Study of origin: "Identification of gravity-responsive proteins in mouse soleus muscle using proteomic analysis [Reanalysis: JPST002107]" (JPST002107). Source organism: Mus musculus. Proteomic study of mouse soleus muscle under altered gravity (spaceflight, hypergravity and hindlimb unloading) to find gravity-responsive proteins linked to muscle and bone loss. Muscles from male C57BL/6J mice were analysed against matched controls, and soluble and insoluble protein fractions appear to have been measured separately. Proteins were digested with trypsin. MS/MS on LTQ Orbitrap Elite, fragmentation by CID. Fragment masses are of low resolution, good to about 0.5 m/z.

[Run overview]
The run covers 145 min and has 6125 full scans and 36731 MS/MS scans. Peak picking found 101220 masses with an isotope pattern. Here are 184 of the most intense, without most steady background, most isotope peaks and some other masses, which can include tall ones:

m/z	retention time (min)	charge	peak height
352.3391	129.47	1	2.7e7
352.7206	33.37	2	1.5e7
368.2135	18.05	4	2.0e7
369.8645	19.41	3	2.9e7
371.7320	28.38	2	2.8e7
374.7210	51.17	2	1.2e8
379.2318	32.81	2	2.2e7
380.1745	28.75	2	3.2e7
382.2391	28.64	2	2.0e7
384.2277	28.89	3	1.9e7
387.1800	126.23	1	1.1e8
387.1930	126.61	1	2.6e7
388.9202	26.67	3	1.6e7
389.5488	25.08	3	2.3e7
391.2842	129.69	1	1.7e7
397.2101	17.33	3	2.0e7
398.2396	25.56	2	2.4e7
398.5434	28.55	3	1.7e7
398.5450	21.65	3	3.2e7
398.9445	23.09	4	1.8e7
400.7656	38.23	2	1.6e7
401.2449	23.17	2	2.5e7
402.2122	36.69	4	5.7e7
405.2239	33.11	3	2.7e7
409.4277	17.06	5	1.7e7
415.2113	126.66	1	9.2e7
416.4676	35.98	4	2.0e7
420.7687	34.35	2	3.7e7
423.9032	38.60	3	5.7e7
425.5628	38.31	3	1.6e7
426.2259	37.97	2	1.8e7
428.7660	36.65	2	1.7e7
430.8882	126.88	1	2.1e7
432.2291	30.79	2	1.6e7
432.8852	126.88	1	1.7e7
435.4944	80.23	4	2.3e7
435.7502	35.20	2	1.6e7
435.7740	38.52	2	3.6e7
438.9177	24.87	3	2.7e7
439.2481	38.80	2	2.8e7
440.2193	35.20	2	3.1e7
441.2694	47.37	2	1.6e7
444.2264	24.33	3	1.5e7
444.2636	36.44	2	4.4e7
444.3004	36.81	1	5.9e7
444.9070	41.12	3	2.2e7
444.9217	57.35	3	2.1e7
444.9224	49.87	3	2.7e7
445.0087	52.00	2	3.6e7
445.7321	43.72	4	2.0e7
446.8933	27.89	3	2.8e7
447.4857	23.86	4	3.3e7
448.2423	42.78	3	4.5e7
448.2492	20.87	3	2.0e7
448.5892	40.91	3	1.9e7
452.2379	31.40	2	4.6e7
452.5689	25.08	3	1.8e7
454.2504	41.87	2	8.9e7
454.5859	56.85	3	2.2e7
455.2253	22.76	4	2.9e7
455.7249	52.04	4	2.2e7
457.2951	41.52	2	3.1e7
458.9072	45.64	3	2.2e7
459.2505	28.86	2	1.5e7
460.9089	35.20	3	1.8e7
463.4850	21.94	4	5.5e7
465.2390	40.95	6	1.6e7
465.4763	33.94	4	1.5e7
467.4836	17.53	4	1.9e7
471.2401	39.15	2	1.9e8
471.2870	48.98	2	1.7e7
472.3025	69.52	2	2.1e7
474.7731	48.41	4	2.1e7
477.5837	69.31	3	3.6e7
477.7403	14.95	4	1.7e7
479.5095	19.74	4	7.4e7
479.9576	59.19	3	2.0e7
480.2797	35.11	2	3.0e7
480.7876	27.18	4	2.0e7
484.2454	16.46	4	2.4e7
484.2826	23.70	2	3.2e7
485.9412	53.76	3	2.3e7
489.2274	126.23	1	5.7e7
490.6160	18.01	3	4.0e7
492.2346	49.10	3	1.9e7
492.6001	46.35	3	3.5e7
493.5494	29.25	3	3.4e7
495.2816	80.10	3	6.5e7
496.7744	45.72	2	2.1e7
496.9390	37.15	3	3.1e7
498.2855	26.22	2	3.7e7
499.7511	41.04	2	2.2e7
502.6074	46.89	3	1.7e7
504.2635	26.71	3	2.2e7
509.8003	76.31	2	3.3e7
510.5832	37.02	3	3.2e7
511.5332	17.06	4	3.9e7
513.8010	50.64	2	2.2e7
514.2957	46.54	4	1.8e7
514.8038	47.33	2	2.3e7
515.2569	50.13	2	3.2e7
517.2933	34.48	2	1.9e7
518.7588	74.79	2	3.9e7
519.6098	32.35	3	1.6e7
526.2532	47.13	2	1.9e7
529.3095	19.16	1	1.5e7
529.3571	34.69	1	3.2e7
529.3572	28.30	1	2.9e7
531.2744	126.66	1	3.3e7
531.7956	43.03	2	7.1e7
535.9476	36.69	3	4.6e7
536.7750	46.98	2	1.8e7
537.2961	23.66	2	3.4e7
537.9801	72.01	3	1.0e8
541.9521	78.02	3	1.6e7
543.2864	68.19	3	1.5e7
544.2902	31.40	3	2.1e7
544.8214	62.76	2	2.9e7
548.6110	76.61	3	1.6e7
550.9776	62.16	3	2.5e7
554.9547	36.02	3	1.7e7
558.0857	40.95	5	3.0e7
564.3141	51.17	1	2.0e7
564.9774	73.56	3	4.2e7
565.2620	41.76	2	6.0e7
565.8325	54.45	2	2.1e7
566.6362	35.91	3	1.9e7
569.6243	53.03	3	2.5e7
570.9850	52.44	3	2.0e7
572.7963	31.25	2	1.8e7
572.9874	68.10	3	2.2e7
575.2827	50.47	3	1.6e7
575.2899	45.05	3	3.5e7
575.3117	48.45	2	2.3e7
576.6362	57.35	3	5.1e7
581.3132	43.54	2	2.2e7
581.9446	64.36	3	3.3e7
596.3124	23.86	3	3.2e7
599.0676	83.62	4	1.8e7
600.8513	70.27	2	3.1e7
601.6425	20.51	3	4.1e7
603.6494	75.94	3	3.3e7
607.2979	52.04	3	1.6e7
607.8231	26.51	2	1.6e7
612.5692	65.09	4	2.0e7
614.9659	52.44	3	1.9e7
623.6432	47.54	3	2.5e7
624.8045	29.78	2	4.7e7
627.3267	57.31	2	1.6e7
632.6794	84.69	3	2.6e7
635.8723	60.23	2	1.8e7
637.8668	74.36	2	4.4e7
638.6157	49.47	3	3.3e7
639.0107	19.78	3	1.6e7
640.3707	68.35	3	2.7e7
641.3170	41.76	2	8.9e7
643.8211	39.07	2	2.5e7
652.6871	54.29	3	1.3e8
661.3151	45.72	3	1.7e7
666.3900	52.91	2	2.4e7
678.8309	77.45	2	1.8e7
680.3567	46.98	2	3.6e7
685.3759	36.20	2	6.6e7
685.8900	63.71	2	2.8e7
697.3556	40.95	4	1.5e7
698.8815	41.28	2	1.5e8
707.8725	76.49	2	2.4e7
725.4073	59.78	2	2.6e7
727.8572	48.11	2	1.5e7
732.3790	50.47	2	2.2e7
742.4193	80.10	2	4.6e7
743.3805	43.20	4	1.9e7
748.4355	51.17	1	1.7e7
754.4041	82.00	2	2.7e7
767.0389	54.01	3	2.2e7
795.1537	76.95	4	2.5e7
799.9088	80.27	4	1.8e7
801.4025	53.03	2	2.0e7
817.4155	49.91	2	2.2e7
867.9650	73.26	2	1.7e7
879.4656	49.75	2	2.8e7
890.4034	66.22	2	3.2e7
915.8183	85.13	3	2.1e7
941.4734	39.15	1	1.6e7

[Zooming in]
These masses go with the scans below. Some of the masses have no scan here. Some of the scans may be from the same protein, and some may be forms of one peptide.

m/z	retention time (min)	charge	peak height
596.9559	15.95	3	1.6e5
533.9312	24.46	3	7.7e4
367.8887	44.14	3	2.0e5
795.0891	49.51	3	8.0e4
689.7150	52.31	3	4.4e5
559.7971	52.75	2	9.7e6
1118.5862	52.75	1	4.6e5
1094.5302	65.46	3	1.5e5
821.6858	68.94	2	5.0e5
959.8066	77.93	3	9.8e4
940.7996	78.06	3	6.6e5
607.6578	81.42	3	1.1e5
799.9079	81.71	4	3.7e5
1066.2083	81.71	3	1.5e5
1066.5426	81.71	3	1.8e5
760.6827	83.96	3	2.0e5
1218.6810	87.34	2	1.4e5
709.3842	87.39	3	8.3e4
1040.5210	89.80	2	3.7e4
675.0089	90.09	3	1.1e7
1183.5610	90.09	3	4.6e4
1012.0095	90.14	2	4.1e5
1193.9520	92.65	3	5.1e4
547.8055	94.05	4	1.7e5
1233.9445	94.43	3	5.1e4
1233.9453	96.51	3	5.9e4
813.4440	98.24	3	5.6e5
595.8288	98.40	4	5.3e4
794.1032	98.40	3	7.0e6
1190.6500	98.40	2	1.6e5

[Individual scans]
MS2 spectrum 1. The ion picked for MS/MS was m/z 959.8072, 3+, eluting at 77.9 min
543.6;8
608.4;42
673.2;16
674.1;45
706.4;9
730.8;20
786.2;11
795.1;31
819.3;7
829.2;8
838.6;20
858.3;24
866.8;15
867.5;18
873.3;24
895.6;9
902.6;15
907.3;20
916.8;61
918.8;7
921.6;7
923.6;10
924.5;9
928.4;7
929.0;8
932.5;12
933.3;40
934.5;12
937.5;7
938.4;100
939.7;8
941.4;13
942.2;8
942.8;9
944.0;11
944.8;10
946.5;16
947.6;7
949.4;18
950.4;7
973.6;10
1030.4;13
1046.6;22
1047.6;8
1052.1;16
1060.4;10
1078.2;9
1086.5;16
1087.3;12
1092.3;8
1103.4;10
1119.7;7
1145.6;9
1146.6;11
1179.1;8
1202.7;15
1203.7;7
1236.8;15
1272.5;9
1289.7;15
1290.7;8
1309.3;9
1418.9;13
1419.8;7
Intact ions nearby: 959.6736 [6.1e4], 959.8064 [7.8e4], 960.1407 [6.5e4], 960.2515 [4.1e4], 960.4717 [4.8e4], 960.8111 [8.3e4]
Match: TREGNDLYHEMIESGVINLK(+57.02)DATSK
Confidence: 0.80
Runners-up: TREGNDLYHEMIESGVINLKD(+57.02)ATSK (0.05)
Positional isomers that this scan does not fully resolve.
From: ATP synthase F(1) complex catalytic subunit beta, mitochondrial (Atp5f1b, P56480)
Peak annotations (best match): [(608.4, "b10(2+)"), (673.2, "b6"), (674.1, "b11(2+)"), (706.4, "y6"), (795.1, "b13(2+)"), (819.3, "y7"), (838.6, "b14(2+)"), (866.8, "b15(2+)"), (916.8, "b16(2+)"), (933.3, "y8"), (949.4, "b8"), (950.4, "b8 M+1"), (1046.6, "y9"), (1047.6, "y9 M+1"), (1086.5, "b9 or b19(2+)"), (1103.4, "y19(2+)"), (1145.6, "y10"), (1179.1, "b20(2+)"), (1202.7, "y11"), (1203.7, "y11 M+1"), (1236.8, "b21(2+)"), (1289.7, "y12"), (1290.7, "y12 M+1")]

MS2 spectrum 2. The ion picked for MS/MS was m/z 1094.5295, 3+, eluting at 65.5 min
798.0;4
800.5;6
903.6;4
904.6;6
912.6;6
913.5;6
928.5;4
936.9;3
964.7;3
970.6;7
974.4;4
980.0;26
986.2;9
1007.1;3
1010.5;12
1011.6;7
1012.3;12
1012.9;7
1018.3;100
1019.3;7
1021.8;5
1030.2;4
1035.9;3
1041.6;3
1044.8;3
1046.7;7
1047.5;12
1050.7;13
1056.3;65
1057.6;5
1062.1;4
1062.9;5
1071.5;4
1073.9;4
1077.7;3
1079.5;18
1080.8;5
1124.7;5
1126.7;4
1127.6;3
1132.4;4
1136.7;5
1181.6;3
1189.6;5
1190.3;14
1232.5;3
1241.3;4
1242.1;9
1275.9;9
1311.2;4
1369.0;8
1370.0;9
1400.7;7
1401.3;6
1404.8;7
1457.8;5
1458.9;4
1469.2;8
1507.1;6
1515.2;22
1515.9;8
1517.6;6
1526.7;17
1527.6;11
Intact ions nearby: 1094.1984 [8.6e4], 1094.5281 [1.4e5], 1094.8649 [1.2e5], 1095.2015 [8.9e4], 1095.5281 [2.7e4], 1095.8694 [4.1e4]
Match: TKPFAWGDGN(+0.98)HTLFHNPHVNPLPTGYEHP
Confidence: 0.55
Runners-up: TKPFAWGDGNHTLFHN(+0.98)PHVNPLPTGYEHP (0.20)
Positional isomers that this scan does not fully resolve.
From: Cytochrome c oxidase subunit 6A2, mitochondrial (Cox6a2, P43023), if the peptide is right
Peak annotations (best match): [(800.5, "y7"), (903.6, "b8"), (928.5, "y16(2+)"), (986.2, "y26(3+)"), (1010.5, "y9"), (1011.6, "y9 M+1"), (1018.3, "y27(3+)"), (1047.5, "a10"), (1056.3, "b28(3+)"), (1079.5, "b19(2+)"), (1124.7, "y10"), (1136.7, "b20(2+)"), (1190.3, "y21(2+)"), (1275.9, "y23(2+)"), (1369.0, "y24(2+) or b25(2+)"), (1404.8, "y25(2+)"), (1457.8, "y13"), (1458.9, "y13 M+1"), (1469.2, "y26-H2O(2+)"), (1515.2, "b27(2+)"), (1526.7, "y27(2+)")]

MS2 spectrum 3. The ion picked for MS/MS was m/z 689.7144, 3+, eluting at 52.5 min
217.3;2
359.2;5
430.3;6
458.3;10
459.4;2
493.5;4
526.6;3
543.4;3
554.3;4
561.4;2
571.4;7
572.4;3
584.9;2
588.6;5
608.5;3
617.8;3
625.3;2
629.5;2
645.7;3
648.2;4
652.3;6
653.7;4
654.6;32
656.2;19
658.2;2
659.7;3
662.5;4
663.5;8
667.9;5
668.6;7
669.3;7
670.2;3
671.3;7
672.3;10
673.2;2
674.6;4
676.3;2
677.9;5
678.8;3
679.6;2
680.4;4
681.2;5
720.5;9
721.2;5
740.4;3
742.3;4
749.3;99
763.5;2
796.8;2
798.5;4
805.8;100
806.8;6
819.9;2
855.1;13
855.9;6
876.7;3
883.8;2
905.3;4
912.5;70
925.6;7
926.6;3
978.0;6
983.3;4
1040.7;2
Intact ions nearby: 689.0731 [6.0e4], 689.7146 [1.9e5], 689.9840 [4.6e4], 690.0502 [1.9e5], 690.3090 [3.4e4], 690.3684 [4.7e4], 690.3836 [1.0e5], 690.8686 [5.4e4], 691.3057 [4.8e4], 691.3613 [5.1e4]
Match: IMNVIGEPIDERGPIK(+57.02)TK
Confidence: 0.20
Runners-up: IMNVIGEPIDE(+57.02)RGPIKTK (0.15)
Positional isomers that this scan does not fully resolve.
From: ATP synthase F(1) complex catalytic subunit beta, mitochondrial (Atp5f1b, P56480), if the peptide is right
Peak annotations (best match): [(359.2, "b3"), (458.3, "b4"), (459.4, "b4 M+1"), (571.4, "b5"), (572.4, "b5 M+1"), (656.2, "y11(2+)"), (720.5, "y12(2+)"), (749.3, "y13(2+)"), (805.8, "y14(2+)"), (855.1, "y15(2+)"), (912.5, "y16(2+)")]

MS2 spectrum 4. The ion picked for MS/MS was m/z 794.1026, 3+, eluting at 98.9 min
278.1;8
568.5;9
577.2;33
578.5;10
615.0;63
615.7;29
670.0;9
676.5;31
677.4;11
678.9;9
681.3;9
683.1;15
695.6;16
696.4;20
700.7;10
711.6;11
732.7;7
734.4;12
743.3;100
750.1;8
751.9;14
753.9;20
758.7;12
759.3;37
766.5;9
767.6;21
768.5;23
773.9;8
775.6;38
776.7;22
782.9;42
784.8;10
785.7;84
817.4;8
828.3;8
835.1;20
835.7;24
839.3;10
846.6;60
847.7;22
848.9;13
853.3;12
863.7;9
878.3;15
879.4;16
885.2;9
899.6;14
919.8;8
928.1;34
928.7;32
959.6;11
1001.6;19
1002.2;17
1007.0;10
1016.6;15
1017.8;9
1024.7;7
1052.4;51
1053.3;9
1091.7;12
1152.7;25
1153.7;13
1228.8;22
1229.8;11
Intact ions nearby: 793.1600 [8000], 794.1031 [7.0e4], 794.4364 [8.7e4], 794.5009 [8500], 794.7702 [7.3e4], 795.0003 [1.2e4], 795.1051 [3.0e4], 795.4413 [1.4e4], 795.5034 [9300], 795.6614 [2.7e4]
Match: YNTFGEALKQPDGIAVVGIFLK
Confidence: 0.99
Runners-up: none found
From: Carbonic anhydrase 3 (Ca3, P16015)
Peak annotations: [(278.1, "b2"), (577.2, "y5 or b10(2+)"), (615.0, "y12(2+)"), (676.5, "y6"), (677.4, "y6 M+1"), (678.9, "y13(2+)"), (683.1, "b12(2+)"), (711.6, "b13(2+)"), (743.3, "y14(2+)"), (775.6, "y7"), (776.7, "y7 M+1"), (835.1, "y16(2+)"), (846.6, "y8"), (847.7, "y8 M+1"), (853.3, "b16(2+)"), (899.6, "y17(2+)"), (928.1, "y18(2+)"), (959.6, "y9"), (1001.6, "y19(2+)"), (1016.6, "y10"), (1017.8, "y10 M+1"), (1024.7, "b9"), (1052.4, "y20(2+)"), (1152.7, "b10"), (1153.7, "b10 M+1"), (1228.8, "y12"), (1229.8, "y12 M+1")]

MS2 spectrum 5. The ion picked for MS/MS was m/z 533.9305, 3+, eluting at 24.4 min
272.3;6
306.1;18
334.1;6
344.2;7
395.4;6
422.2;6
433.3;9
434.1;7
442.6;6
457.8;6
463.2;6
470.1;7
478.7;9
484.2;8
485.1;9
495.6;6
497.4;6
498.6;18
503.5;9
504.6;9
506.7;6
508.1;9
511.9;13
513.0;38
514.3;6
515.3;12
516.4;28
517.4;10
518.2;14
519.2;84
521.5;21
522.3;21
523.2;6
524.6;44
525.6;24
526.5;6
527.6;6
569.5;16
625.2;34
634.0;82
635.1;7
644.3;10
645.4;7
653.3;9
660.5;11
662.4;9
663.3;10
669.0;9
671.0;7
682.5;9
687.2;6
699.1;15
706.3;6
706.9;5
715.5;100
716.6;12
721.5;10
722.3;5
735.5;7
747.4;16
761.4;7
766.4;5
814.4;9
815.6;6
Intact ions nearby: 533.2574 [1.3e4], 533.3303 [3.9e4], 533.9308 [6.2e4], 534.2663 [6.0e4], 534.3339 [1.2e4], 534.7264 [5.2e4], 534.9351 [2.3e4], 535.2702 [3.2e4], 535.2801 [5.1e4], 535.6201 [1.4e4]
Match: (+57.02)-IYESHVGISSHEGK
Confidence: 0.70
Runners-up: none found
From: 1,4-alpha-glucan-branching enzyme (Gbe1, Q9D6Y9), if the peptide is right
Peak annotations: [(306.1, "a2"), (334.1, "b2"), (422.2, "b7(2+)"), (463.2, "b3"), (478.7, "b8(2+)"), (522.3, "b9(2+) or a4"), (569.5, "y11(2+)"), (634.0, "y12(2+)"), (644.3, "y6"), (687.2, "b5"), (699.1, "b12(2+)"), (715.5, "y13(2+)"), (814.4, "y8")]

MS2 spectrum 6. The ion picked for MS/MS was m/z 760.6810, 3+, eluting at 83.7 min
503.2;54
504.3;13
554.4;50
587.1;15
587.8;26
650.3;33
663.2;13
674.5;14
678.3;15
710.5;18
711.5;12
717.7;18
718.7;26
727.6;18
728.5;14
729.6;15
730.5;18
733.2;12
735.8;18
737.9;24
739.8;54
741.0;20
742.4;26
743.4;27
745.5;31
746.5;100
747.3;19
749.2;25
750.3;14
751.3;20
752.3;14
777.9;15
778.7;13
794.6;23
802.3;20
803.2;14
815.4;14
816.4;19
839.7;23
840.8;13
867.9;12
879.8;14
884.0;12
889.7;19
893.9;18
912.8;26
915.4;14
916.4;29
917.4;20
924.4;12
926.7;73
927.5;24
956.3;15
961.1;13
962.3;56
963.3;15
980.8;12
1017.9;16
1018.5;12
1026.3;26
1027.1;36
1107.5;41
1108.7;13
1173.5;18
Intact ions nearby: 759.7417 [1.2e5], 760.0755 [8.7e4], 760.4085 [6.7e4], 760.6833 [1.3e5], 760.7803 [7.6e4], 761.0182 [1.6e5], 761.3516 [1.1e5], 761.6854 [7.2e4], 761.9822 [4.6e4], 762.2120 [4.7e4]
Match: (+43.01)-GKEAPFTHFDPSC(+57.02)LFPAC(+57.02)R
Confidence: 0.25
Runners-up: GK(+43.01)EAPFTHFDPSC(+57.02)LFPAC(+57.02)R (0.15)
Positional isomers that this scan does not fully resolve.
From: Carbonic anhydrase 3 (Ca3, P16015), if the peptide is right
Peak annotations (best match): [(503.2, "y4"), (504.3, "y4 M+1"), (554.4, "y9(2+)"), (650.3, "y5"), (889.7, "b15(2+)"), (926.7, "y15(2+)"), (962.3, "y16(2+)"), (1107.5, "y9"), (1173.5, "b10")]

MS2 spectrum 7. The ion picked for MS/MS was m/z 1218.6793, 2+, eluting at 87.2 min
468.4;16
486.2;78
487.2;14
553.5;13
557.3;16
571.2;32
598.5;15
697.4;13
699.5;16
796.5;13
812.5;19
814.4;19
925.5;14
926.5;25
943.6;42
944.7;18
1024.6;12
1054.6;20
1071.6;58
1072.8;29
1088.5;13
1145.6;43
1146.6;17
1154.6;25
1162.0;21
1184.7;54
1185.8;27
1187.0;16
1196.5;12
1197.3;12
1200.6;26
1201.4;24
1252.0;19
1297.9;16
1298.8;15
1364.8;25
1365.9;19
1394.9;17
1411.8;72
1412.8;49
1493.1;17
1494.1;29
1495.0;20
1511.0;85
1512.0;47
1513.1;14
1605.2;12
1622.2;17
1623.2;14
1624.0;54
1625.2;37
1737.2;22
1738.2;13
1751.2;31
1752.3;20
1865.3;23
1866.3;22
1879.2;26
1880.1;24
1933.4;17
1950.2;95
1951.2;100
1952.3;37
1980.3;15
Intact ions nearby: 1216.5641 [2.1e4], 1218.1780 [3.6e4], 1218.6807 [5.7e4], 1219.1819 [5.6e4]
Match: (+42.01)-ATLKDQLIVDLLKEEQAPQNK
Confidence: 0.90
Runners-up: none found
From: L-lactate dehydrogenase A chain (Ldha, P06151) (or a close relative)
Peak annotations: [(468.4, "y4-H2O"), (486.2, "y4"), (487.2, "y4 M+1"), (553.5, "b5-H2O"), (557.3, "y5"), (571.2, "b5"), (699.5, "b6"), (796.5, "y7-H2O"), (812.5, "b7"), (814.4, "y7"), (925.5, "b8 or y8-H2O"), (926.5, "y8-NH3"), (943.6, "y8"), (944.7, "y8 M+1"), (1024.6, "b9"), (1054.6, "y9-NH3"), (1071.6, "y9"), (1072.8, "y9 M+1"), (1145.6, "b20(2+)"), (1184.7, "y10"), (1185.8, "y10 M+1"), (1297.9, "y11"), (1298.8, "y11 M+1"), (1412.8, "y12"), (1494.1, "b13"), (1495.0, "b13 M+1")]

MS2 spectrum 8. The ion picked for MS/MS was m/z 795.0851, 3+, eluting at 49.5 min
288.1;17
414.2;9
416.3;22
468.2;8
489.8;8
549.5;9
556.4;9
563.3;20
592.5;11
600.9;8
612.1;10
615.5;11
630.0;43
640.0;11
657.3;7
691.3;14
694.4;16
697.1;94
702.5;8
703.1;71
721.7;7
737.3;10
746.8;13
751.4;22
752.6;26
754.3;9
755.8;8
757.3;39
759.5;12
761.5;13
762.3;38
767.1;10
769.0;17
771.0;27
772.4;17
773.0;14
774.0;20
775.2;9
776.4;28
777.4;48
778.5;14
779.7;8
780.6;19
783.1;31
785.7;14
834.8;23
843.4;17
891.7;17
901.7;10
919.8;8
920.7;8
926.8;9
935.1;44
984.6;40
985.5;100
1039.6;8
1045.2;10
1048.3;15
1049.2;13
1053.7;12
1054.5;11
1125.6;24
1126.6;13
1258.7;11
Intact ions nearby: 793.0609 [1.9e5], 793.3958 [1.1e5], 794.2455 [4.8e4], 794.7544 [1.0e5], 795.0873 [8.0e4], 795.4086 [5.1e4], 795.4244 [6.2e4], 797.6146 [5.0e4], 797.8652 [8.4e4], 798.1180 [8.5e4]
Match: IYHTSIKPLEQ(+0.98)SYKYNELR
Confidence: 0.40
Runners-up: IYHTSIKPLEQSYKYN(+0.98)ELR (0.10); IYHTSIKPLEQSYKYNELR with an M+1 precursor (0.10)
From: Sarcalumenin (Srl, Q7TQ48), if the peptide is right
Peak annotations (best match): [(288.1, "y2"), (414.2, "b3"), (694.4, "y5"), (703.1, "y17(3+)"), (737.3, "b18(3+)"), (757.3, "y18(3+)"), (771.0, "y12(2+)"), (772.4, "b13-H2O(2+)"), (834.8, "y13(2+)"), (843.4, "b7"), (891.7, "y14(2+)"), (926.8, "b15(2+)"), (935.1, "y15(2+)"), (985.5, "y7 or y16(2+)"), (1039.6, "b17-H2O(2+)"), (1053.7, "b9")]

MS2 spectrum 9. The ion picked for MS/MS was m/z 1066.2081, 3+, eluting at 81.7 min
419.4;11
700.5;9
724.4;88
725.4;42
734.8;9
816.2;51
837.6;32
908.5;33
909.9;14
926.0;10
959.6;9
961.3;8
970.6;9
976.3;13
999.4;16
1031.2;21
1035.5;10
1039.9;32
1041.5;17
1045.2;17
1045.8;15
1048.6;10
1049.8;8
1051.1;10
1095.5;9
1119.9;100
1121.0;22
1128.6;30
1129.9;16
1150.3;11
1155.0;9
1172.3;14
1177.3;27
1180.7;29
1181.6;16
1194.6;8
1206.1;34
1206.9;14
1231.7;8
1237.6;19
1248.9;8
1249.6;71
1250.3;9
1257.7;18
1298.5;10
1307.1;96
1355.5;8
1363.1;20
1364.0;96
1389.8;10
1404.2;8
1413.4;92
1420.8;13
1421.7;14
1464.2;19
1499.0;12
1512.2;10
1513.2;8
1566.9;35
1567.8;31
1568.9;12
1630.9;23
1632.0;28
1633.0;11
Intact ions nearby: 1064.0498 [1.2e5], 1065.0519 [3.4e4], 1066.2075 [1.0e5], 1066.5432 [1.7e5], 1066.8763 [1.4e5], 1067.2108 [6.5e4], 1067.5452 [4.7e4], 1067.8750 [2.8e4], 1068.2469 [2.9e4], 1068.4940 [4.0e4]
Match: TTGIVLDSGDGVTHNVPIYEGYALPHAIMR
Confidence: 0.99
Runners-up: none found
From: Actin, alpha skeletal muscle (Acta1, P68134) (or a close relative)
Peak annotations: [(419.4, "y3 or y7(2+)"), (700.5, "b7"), (724.4, "y6"), (725.4, "y6 M+1"), (734.8, "b15(2+)"), (816.2, "y14(2+)"), (837.6, "y7"), (908.5, "y8"), (959.6, "b10"), (970.6, "b19(2+)"), (1035.5, "b20(2+)"), (1041.5, "y18(2+)"), (1119.9, "y20(2+)"), (1128.6, "y10"), (1177.3, "y21(2+)"), (1180.7, "b23(2+)"), (1206.1, "y22(2+)"), (1237.6, "b24(2+)"), (1249.6, "y23(2+)"), (1257.7, "y11"), (1307.1, "y24(2+)"), (1363.1, "y25(2+)"), (1389.8, "b27(2+)"), (1420.8, "y12"), (1421.7, "y12 M+1"), (1512.2, "b29(2+)"), (1566.9, "b16"), (1567.8, "b16 M+1"), (1630.9, "y14"), (1632.0, "y14 M+1")]

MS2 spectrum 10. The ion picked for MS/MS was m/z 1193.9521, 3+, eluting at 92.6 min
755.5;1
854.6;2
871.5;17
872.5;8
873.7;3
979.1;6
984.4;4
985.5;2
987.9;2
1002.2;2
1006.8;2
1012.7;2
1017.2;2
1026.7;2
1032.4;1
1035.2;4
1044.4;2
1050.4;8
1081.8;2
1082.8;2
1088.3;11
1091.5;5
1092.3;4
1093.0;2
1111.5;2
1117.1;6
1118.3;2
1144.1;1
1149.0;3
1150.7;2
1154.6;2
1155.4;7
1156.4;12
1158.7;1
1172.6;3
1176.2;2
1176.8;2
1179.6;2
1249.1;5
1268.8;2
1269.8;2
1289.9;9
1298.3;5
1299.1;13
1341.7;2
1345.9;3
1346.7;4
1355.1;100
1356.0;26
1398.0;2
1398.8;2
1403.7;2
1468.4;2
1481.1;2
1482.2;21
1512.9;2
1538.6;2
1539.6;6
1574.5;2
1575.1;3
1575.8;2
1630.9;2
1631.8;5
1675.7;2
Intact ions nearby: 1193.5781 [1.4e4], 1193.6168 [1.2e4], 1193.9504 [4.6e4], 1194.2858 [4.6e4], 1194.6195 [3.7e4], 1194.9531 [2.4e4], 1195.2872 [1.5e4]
Match: WNTEDKVSHVSTGGGASLELLEGKVLPGVDALSNV with an M+1 precursor
Confidence: 0.85
Runners-up: none found
From: Phosphoglycerate kinase 1 (Pgk1, P09411)
Peak annotations: [(871.5, "y9"), (872.5, "y9 M+1"), (984.4, "y10"), (985.5, "y10 M+1"), (1035.2, "b20(2+)"), (1091.5, "b21(2+)"), (1156.4, "b22(2+)"), (1298.3, "b25(2+)"), (1355.1, "b26(2+)")]

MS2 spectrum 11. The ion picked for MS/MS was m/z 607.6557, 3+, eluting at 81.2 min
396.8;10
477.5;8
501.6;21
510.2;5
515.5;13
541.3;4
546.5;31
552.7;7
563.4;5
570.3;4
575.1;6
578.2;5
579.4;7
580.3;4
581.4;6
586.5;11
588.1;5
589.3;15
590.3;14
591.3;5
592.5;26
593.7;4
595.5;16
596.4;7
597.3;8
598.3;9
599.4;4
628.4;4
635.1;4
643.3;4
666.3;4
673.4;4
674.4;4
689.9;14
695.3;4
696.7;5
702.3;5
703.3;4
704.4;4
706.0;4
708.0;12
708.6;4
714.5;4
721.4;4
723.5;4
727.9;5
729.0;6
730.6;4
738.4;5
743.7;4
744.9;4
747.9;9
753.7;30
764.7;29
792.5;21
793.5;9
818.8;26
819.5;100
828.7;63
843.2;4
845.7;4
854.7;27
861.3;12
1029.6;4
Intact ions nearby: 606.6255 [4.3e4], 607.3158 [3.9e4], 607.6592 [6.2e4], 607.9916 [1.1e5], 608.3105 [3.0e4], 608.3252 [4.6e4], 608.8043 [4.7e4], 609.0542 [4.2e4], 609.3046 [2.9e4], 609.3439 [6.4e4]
Match: (+57.02)-KSADTLWGIQKELQF
Confidence: 0.40
Runners-up: K(+57.02)SADTLWGIQKELQF (0.20); KSAD(+57.02)TLWGIQKELQF (0.05); KSADTLWGIQK(+57.02)ELQF (0.05)
Positional isomers that this scan does not fully resolve.
From: L-lactate dehydrogenase A chain (Ldha, P06151), if the peptide is right
Peak annotations (best match): [(396.8, "y6(2+)"), (515.5, "b9(2+)"), (579.4, "b10(2+)"), (673.4, "b6"), (708.0, "b12(2+)"), (764.7, "b13(2+)"), (792.5, "y6"), (793.5, "y6 M+1"), (818.8, "y14(2+)"), (819.5, "b14-H2O(2+)"), (828.7, "b14(2+)"), (1029.6, "b9")]

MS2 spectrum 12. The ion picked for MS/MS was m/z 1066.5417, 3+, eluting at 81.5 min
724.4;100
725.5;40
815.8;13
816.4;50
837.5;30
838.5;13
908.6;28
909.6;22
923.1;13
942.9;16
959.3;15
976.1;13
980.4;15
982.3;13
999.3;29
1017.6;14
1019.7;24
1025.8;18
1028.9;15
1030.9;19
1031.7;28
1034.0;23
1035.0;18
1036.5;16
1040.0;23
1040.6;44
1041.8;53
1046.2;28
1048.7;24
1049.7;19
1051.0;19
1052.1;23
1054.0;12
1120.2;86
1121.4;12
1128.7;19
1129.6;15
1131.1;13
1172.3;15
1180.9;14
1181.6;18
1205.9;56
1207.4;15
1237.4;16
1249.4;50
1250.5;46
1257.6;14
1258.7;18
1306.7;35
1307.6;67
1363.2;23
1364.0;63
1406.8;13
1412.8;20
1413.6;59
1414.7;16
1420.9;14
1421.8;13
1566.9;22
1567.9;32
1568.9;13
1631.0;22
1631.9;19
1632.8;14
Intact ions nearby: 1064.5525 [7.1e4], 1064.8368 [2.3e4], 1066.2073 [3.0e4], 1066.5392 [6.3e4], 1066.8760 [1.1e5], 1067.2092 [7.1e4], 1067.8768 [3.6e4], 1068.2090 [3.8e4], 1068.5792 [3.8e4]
Relative to scan 9, this peptide measures about 1.00 Da heavier. The peaks in common include that scan's y11, y12, y14, y18(2+), y20(2+), y22(2+), y23(2+) and y24(2+).
Match: TTGIVLDSGDGVTHN(+0.98)VPIYEGYALPHAIMR
Confidence: 0.55
Runners-up: TTGIVLDSGDGVTHNVPIYEGYALPHAIMR with an M+1 precursor (0.30)
From: Actin, alpha skeletal muscle (Acta1, P68134) (or a close relative)
Peak annotations (best match): [(724.4, "y6"), (725.5, "y6 M+1"), (837.5, "y7"), (838.5, "y7 M+1"), (908.6, "y8"), (923.1, "y16(2+)"), (959.3, "b10"), (980.4, "y27(3+)"), (1041.8, "y18(2+)"), (1120.2, "y20(2+)"), (1128.7, "y10"), (1129.6, "y10 M+1"), (1172.3, "b23-H2O(2+)"), (1205.9, "y22(2+)"), (1249.4, "y23(2+)"), (1257.6, "y11"), (1307.6, "y24(2+)"), (1364.0, "y25(2+)"), (1413.6, "y26(2+)"), (1420.9, "y12"), (1421.8, "y12 M+1"), (1567.9, "b16"), (1568.9, "b16 M+1"), (1631.0, "y14"), (1631.9, "y14 M+1")]

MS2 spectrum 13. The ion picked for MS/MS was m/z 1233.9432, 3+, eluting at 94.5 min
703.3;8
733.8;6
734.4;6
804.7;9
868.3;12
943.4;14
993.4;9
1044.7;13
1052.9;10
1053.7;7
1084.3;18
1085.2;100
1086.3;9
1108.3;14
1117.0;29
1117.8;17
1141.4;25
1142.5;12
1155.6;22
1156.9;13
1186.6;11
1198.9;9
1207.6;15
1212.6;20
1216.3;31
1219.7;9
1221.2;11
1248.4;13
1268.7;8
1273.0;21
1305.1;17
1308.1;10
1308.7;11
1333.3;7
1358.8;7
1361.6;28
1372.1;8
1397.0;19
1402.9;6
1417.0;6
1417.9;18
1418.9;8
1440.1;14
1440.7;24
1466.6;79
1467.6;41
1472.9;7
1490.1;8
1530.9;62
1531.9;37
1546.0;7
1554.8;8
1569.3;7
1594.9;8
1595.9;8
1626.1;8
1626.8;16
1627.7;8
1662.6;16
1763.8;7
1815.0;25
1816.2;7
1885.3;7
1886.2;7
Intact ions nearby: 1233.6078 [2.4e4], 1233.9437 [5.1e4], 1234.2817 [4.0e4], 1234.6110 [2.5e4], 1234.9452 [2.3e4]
Match: FTQAGSEVSALLGRIPSAVGYQ(+0.98)PTLATDM(+15.99)GTMQER
Confidence: 0.55
Runners-up: FTQAGSEVSALLGR(+0.98)IPSAVGYQPTLATDM(+15.99)GTMQER (0.05); FTQAGSEVSALLGR(+0.98)IPSAVGYQPTLATDMGTM(+15.99)QER (0.05)
Positional isomers that this scan does not fully resolve.
From: ATP synthase F(1) complex catalytic subunit beta, mitochondrial (Atp5f1b, P56480), if the peptide is right
Peak annotations (best match): [(733.8, "y13(2+)"), (868.3, "y7"), (943.4, "b19(2+)"), (993.4, "y18(2+)"), (1052.9, "b21(2+)"), (1084.3, "y9"), (1085.2, "y31(3+) or y20(2+)"), (1155.6, "y10"), (1186.6, "b12-H2O"), (1216.3, "b24(2+)"), (1268.7, "y11"), (1305.1, "y24(2+)"), (1308.7, "b26(2+)"), (1361.6, "y25(2+)"), (1417.0, "b28(2+)"), (1417.9, "b14"), (1418.9, "b14 M+1"), (1440.7, "y27(2+)"), (1466.6, "y13"), (1467.6, "y13 M+1"), (1490.1, "y28(2+) or b29(2+)"), (1530.9, "b15"), (1531.9, "b15 M+1"), (1546.0, "y29-H2O(2+)"), (1554.8, "y29(2+)"), (1569.3, "b31(2+)"), (1626.1, "b32-H2O(2+)"), (1626.8, "y31(2+)"), (1662.6, "y32(2+)"), (1763.8, "b34(2+)"), (1885.3, "b19"), (1886.2, "b19 M+1")]

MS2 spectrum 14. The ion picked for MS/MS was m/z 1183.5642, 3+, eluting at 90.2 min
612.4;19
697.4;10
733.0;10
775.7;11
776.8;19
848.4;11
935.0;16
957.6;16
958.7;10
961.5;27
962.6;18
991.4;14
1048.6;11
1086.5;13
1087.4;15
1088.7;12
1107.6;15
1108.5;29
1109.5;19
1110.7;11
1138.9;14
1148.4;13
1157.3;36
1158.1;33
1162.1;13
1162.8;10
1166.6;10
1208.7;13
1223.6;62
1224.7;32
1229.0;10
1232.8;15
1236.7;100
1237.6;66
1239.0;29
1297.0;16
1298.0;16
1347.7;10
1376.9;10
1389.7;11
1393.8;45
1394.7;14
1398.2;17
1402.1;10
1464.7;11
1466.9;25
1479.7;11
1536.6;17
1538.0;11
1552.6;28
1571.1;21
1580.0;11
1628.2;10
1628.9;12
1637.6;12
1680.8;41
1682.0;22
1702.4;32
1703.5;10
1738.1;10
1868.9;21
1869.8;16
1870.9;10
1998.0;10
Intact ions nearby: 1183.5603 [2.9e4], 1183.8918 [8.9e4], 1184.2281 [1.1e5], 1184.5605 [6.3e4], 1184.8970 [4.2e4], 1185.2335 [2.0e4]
Match: (+57.02)-FRC(+57.02)PETLFQPSFIGMESAGIHETTYNSIMK
Confidence: 0.50
Runners-up: FRC(+57.02)PE(+57.02)TLFQPSFIGMESAGIHETTYNSIMK (0.20)
Positional isomers that this scan does not fully resolve.
From: Actin, alpha skeletal muscle (Acta1, P68134) (or a close relative), if the peptide is right
Peak annotations (best match): [(612.4, "y10(2+)"), (697.4, "y12(2+)"), (733.0, "y13(2+)"), (848.4, "b6"), (935.0, "y17(2+) or b15(2+)"), (957.6, "y8"), (958.7, "y8 M+1"), (961.5, "b7"), (962.6, "b7 M+1"), (991.4, "y18(2+)"), (1086.5, "y9"), (1108.5, "b8 or y20(2+)"), (1157.3, "y21(2+)"), (1223.6, "y10"), (1224.7, "y10 M+1"), (1236.7, "b9"), (1237.6, "b9 M+1"), (1297.0, "b22(2+)"), (1393.8, "y12"), (1394.7, "y12 M+1"), (1402.1, "y25(2+)"), (1464.7, "y13"), (1536.6, "b26(2+)"), (1580.0, "b27(2+)"), (1680.8, "y15 or b13"), (1868.9, "y17 or b15"), (1998.0, "b16")]

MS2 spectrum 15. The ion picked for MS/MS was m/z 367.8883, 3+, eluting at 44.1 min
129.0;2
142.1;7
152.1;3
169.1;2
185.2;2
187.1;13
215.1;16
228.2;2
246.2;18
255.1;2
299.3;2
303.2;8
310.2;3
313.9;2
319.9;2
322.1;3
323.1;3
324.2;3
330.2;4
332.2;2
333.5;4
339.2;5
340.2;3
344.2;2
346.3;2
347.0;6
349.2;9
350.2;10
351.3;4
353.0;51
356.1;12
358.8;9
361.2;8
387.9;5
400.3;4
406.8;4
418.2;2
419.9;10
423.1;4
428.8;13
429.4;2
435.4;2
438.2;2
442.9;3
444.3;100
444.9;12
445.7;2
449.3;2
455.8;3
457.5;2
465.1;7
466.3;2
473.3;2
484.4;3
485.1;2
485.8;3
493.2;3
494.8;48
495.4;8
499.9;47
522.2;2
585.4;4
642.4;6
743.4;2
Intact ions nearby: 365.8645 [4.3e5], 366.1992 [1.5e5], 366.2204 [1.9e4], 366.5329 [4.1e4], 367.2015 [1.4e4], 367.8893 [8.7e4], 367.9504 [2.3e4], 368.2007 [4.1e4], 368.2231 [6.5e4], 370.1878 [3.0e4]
Match: no confident match

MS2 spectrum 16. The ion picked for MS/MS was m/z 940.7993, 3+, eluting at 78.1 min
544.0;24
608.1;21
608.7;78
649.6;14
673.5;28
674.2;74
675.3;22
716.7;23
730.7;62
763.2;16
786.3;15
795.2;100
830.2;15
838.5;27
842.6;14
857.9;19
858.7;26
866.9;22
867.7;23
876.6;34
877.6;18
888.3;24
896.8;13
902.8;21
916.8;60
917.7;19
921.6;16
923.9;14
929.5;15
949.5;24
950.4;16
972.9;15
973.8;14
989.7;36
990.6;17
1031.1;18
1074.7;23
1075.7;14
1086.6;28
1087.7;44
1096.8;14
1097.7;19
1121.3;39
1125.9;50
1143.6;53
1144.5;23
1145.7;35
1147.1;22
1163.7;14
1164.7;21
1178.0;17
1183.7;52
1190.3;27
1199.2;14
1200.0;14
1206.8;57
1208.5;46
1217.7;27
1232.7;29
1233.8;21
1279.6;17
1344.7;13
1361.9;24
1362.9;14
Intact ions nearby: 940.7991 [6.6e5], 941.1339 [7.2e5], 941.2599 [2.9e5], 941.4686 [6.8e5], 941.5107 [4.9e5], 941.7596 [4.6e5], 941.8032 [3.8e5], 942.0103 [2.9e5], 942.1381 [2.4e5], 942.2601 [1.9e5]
Match: TREGNDLYHEMIESGVINLKDATSK
Confidence: 0.99
Runners-up: none found
From: ATP synthase F(1) complex catalytic subunit beta, mitochondrial (Atp5f1b, P56480)
Peak annotations: [(544.0, "b9(2+)"), (649.6, "y6"), (673.5, "b6"), (674.2, "b11(2+)"), (730.7, "b12(2+)"), (795.2, "b13(2+)"), (838.5, "b14(2+)"), (866.9, "b15(2+)"), (876.6, "y8"), (877.6, "y8 M+1"), (916.8, "b16(2+)"), (949.5, "b8"), (950.4, "b8 M+1"), (989.7, "y9"), (990.6, "y9 M+1"), (1074.7, "y19(2+)"), (1086.6, "b9 or b19(2+)"), (1145.7, "y11"), (1199.2, "b21-H2O(2+)"), (1208.5, "b21(2+)"), (1217.7, "y22(2+)"), (1232.7, "y12"), (1233.8, "y12 M+1"), (1361.9, "y13"), (1362.9, "y13 M+1")]

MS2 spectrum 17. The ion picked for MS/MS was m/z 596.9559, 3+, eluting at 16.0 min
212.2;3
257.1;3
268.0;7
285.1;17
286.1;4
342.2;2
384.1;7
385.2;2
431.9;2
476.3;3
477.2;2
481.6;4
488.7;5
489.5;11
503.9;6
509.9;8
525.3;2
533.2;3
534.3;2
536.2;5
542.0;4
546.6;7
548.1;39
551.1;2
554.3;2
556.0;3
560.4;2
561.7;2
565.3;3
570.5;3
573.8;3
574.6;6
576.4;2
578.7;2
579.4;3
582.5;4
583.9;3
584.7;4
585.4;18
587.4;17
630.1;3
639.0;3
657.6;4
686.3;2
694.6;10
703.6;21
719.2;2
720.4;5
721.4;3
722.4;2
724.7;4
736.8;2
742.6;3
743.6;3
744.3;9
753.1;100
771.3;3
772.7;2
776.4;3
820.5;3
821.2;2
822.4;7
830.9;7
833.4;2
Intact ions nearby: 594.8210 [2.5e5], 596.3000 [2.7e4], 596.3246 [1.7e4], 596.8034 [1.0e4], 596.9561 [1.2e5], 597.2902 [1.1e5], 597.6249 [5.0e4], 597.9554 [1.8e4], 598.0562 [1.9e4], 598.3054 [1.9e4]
Match: FHVEEEGKGK(+57.02)DASGNK
Confidence: 0.30
Runners-up: FHVEEEGK(+57.02)GKDASGNK (0.20); FHVEEEGKGKD(+57.02)ASGNK (0.20)
Positional isomers that this scan does not fully resolve.
From: Phosphoglycerate kinase 1 (Pgk1, P09411), if the peptide is right
Peak annotations (best match): [(285.1, "b2"), (384.1, "b3"), (385.2, "b3 M+1"), (476.3, "y5"), (509.9, "y10(2+)"), (548.1, "y15(3+)"), (694.6, "y13-H2O(2+)"), (703.6, "y13(2+)"), (744.3, "y14-H2O(2+) or y14-NH3(2+)"), (753.1, "y14(2+)"), (771.3, "b6"), (776.4, "y7"), (833.4, "y8")]

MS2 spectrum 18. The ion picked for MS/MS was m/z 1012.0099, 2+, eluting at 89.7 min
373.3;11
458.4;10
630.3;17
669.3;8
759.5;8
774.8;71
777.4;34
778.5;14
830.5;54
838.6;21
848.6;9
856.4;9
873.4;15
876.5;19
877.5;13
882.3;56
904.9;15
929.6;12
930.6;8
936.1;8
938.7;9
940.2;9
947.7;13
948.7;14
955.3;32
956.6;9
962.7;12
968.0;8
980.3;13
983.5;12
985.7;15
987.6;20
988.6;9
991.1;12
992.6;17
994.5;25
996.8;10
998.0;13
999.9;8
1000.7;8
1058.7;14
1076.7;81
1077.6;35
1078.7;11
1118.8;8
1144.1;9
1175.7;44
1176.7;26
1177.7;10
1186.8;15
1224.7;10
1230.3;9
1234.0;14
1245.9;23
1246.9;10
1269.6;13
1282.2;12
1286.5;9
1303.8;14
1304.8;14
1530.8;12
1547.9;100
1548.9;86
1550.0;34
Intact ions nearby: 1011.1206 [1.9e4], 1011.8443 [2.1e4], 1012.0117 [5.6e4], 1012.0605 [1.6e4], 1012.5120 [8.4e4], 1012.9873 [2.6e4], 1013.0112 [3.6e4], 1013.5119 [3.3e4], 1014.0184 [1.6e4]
Match: FLSQPFQVAEVFTGHMGK
Confidence: 0.99
Runners-up: none found
From: ATP synthase F(1) complex catalytic subunit beta, mitochondrial (Atp5f1b, P56480)
Peak annotations: [(458.4, "b4-H2O"), (630.3, "y6"), (759.5, "y7-H2O"), (774.8, "y14(2+)"), (777.4, "y7"), (778.5, "y7 M+1"), (830.5, "b7-H2O"), (838.6, "y15(2+)"), (848.6, "b7"), (876.5, "y8"), (877.5, "y8 M+1"), (882.3, "y16(2+)"), (929.6, "b8-H2O"), (938.7, "y17(2+)"), (947.7, "b8"), (1076.7, "y10"), (1077.6, "y10 M+1"), (1175.7, "y11"), (1176.7, "y11 M+1"), (1303.8, "y12"), (1304.8, "y12 M+1"), (1547.9, "y14"), (1548.9, "y14 M+1")]

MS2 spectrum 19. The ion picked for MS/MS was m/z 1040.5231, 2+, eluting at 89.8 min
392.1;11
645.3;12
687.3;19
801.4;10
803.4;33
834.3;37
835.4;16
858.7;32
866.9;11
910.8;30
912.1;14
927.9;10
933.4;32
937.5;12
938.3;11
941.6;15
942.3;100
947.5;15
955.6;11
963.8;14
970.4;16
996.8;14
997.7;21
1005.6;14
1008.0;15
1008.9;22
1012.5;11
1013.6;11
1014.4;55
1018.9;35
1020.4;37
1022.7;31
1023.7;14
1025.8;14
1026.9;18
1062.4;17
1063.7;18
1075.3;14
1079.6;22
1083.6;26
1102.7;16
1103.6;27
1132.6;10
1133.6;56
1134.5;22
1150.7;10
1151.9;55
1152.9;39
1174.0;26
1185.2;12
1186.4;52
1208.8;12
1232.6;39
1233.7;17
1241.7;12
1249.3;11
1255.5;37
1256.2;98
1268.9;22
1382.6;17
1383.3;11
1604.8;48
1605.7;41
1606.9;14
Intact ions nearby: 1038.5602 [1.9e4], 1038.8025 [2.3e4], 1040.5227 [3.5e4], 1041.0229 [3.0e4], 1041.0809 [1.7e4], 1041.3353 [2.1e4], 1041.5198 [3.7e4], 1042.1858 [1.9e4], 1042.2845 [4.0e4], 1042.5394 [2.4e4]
Match: FLSQPFQVAEVFTGHM(+57.02)GK
Confidence: 0.40
Runners-up: FLSQPFQVAEVFTGH(+57.02)MGK (0.25); FLSQPFQVAEVFTGHMGK(+57.02) (0.05)
Positional isomers that this scan does not fully resolve.
From: ATP synthase F(1) complex catalytic subunit beta, mitochondrial (Atp5f1b, P56480), if the peptide is right
Peak annotations (best match): [(392.1, "y3"), (687.3, "y6"), (803.4, "y14(2+)"), (834.3, "y7"), (835.4, "y7 M+1"), (866.9, "y15(2+)"), (910.8, "y16(2+)"), (933.4, "y8"), (947.5, "b8"), (1133.6, "y10"), (1134.5, "y10 M+1"), (1232.6, "y11"), (1233.7, "y11 M+1"), (1604.8, "y14"), (1605.7, "y14 M+1")]

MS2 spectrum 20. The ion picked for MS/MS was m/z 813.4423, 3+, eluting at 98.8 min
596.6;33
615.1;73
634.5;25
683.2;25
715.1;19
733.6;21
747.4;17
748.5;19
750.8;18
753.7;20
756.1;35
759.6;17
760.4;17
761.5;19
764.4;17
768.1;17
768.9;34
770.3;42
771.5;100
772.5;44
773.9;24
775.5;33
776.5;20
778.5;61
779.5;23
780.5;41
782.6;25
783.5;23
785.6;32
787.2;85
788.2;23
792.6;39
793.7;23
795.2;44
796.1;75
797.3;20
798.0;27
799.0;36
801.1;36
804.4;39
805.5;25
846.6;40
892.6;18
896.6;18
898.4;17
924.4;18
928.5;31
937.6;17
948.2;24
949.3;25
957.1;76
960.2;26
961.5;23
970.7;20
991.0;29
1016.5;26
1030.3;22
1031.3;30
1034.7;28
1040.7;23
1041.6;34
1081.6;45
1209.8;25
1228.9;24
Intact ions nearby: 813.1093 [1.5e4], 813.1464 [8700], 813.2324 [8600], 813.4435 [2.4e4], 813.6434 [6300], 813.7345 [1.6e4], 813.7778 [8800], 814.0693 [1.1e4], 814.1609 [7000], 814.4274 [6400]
Match: YNTFGEALK(+58.01)QPDGIAVVGIFLK
Confidence: 0.40
Runners-up: none found
From: Carbonic anhydrase 3 (Ca3, P16015), if the peptide is right
Peak annotations: [(615.1, "y12(2+)"), (775.5, "y7"), (776.5, "y7 M+1"), (846.6, "y8"), (928.5, "y17(2+)"), (957.1, "y18(2+)"), (960.2, "b18(2+)"), (1016.5, "y10 or b19(2+)"), (1228.9, "y12")]

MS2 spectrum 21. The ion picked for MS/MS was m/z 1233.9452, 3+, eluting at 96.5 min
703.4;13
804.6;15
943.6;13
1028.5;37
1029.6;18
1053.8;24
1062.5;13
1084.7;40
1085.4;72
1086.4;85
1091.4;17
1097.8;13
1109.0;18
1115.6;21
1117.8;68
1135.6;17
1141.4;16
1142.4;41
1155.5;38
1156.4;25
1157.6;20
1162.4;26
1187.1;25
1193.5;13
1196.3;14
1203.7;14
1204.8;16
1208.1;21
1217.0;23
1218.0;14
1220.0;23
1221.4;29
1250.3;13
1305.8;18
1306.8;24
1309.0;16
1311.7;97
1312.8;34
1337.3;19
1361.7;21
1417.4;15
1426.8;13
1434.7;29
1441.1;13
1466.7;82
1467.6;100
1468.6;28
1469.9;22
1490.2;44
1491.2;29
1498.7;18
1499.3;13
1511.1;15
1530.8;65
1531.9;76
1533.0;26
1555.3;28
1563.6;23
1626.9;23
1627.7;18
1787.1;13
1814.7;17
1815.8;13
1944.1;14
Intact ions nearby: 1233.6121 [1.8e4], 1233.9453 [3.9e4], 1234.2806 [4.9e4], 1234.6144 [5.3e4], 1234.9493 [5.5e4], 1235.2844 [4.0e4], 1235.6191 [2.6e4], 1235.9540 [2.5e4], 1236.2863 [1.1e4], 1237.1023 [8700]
Match: FTQAGSEVSALLGRIPSAVGYQ(+0.98)PTLATDMGTM(+15.99)QER
Confidence: 0.50
Runners-up: FTQAGSEVSALLGR(+0.98)IPSAVGYQPTLATDMGTM(+15.99)QER (0.15); FTQAGSEVSALLGR(+0.98)IPSAVGYQPTLATDM(+15.99)GTMQER (0.10)
Positional isomers that this scan does not fully resolve.
From: ATP synthase F(1) complex catalytic subunit beta, mitochondrial (Atp5f1b, P56480), if the peptide is right
Peak annotations (best match): [(703.4, "b7-H2O"), (1084.7, "y9"), (1085.4, "y20(2+)"), (1109.0, "y32(3+) or b22-H2O(2+)"), (1117.8, "b22(2+)"), (1142.4, "y21(2+)"), (1155.5, "y10"), (1156.4, "y10 M+1"), (1204.8, "b12"), (1217.0, "b24(2+)"), (1220.0, "y22(2+)"), (1309.0, "b26(2+)"), (1361.7, "y25(2+)"), (1441.1, "y27(2+)"), (1466.7, "y13"), (1490.2, "y28(2+)"), (1511.1, "b30(2+)"), (1530.8, "b15"), (1531.9, "b15 M+1"), (1626.9, "y31(2+)")]

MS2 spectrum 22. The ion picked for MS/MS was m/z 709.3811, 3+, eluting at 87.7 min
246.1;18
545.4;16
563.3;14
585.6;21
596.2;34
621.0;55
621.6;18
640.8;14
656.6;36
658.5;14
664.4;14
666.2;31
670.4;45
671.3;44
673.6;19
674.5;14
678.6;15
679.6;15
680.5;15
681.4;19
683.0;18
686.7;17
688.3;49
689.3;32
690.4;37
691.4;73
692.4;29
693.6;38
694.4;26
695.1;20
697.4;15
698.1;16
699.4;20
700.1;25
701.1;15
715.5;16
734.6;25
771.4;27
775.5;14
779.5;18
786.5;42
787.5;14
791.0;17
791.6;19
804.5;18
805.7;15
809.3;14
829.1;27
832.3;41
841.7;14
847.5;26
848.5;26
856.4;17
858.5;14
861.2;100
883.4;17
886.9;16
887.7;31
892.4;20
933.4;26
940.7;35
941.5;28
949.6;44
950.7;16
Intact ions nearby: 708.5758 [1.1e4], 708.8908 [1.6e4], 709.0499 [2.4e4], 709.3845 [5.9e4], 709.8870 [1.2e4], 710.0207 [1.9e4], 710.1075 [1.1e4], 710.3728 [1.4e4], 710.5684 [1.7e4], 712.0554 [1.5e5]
Match: LFNVDRHVGMAVAGLLADAR with an M+1 precursor
Confidence: 0.85
Runners-up: none found
From: Proteasome subunit alpha type-3 (Psma3, O70435)
Peak annotations: [(246.1, "y2"), (545.4, "y5"), (585.6, "b10(2+)"), (621.0, "b11(2+)"), (658.5, "y6"), (670.4, "b12(2+)"), (715.5, "y7"), (734.6, "b14(2+)"), (786.5, "y8"), (787.5, "y8 M+1"), (791.0, "b15(2+)"), (847.5, "b16(2+)"), (883.4, "b17(2+)"), (933.4, "y18(2+)"), (940.7, "b18(2+)")]

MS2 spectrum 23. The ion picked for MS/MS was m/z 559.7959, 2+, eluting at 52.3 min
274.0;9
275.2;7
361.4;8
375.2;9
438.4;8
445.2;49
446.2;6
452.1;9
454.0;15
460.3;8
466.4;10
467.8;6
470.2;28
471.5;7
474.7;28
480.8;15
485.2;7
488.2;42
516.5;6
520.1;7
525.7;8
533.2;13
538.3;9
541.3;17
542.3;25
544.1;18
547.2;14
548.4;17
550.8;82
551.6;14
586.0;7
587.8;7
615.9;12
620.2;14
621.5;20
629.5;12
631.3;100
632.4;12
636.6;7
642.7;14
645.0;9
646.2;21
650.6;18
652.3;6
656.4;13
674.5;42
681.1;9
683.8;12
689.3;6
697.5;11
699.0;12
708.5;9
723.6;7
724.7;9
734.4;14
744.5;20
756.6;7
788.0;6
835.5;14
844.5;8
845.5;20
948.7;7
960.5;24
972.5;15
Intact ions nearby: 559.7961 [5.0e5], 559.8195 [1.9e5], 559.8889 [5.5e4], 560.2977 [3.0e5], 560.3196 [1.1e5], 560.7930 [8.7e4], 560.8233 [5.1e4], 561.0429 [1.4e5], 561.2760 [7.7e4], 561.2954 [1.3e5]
Match: SADTLWGIQK
Confidence: 0.99
Runners-up: none found
From: L-lactate dehydrogenase A chain (Ldha, P06151)
Peak annotations: [(274.0, "b3"), (275.2, "y2"), (375.2, "b4"), (445.2, "y4"), (446.2, "y4 M+1"), (470.2, "b5-H2O"), (480.8, "y8(2+)"), (488.2, "b5"), (516.5, "y9(2+)"), (550.8, "p-H2O(2+)"), (631.3, "y5"), (632.4, "y5 M+1"), (656.4, "b6-H2O"), (744.5, "y6"), (844.5, "b8"), (845.5, "y7"), (960.5, "y8"), (972.5, "b9")]

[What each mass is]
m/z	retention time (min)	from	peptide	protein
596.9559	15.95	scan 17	FHVEEEGKGK(+57.02)DASGNK (only a guess)	Pgk1, if the peptide is right
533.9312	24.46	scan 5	(+57.02)-IYESHVGISSHEGK (uncertain)	Gbe1, if the peptide is right
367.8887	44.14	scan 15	unknown	-
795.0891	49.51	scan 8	IYHTSIKPLEQ(+0.98)SYKYNELR (only a guess)	Srl, if the peptide is right
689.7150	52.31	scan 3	IMNVIGEPIDERGPIK(+57.02)TK (only a guess)	Atp5f1b, if the peptide is right
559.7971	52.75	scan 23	SADTLWGIQK	Ldha
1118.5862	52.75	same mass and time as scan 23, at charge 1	SADTLWGIQK	Ldha
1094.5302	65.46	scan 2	TKPFAWGDGN(+0.98)HTLFHNPHVNPLPTGYEHP (uncertain)	Cox6a2, if the peptide is right
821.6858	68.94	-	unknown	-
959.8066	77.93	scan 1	TREGNDLYHEMIESGVINLK(+57.02)DATSK (site uncertain)	Atp5f1b
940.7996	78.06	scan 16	TREGNDLYHEMIESGVINLKDATSK	Atp5f1b
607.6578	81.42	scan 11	(+57.02)-KSADTLWGIQKELQF (only a guess)	Ldha, if the peptide is right
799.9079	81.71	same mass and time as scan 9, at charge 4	TTGIVLDSGDGVTHNVPIYEGYALPHAIMR	Acta1 (or a close relative)
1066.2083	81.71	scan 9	TTGIVLDSGDGVTHNVPIYEGYALPHAIMR	Acta1 (or a close relative)
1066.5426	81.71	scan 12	TTGIVLDSGDGVTHN(+0.98)VPIYEGYALPHAIMR (modification uncertain)	Acta1 (or a close relative)
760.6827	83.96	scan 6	(+43.01)-GKEAPFTHFDPSC(+57.02)LFPAC(+57.02)R (only a guess)	Ca3, if the peptide is right
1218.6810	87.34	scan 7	(+42.01)-ATLKDQLIVDLLKEEQAPQNK	Ldha (or a close relative)
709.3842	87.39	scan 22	LFNVDRHVGMAVAGLLADAR with an M+1 precursor	Psma3
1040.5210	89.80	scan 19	FLSQPFQVAEVFTGHM(+57.02)GK (only a guess)	Atp5f1b, if the peptide is right
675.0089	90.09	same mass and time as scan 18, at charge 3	FLSQPFQVAEVFTGHMGK	Atp5f1b
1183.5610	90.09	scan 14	(+57.02)-FRC(+57.02)PETLFQPSFIGMESAGIHETTYNSIMK (uncertain)	Acta1 (or a close relative), if the peptide is right
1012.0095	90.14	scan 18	FLSQPFQVAEVFTGHMGK	Atp5f1b
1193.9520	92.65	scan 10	WNTEDKVSHVSTGGGASLELLEGKVLPGVDALSNV with an M+1 precursor	Pgk1
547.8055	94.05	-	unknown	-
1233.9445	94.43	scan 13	FTQAGSEVSALLGRIPSAVGYQ(+0.98)PTLATDM(+15.99)GTMQER (uncertain)	Atp5f1b, if the peptide is right
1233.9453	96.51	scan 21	FTQAGSEVSALLGRIPSAVGYQ(+0.98)PTLATDMGTM(+15.99)QER (only a guess)	Atp5f1b, if the peptide is right
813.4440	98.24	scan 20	YNTFGEALK(+58.01)QPDGIAVVGIFLK (only a guess)	Ca3, if the peptide is right
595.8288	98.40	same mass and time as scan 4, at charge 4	YNTFGEALKQPDGIAVVGIFLK	Ca3
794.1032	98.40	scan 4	YNTFGEALKQPDGIAVVGIFLK	Ca3
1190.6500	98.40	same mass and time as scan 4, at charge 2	YNTFGEALKQPDGIAVVGIFLK	Ca3

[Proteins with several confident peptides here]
- Scans 1, 16 and 18: 2 peptides of ATP synthase F(1) complex catalytic subunit beta, mitochondrial (Atp5f1b, P56480). These scans cover residues 240-264 and 463-480 of its 529 residues. Scans 3, 13, 19 and 21 may belong here too.
- Scans 7 and 23: 2 peptides of L-lactate dehydrogenase A chain (Ldha, P06151). These scans cover residues 2-22 and 319-328 of its 332 residues. 1 of the peptides could also come from a close relative. Scan 11 may belong here too.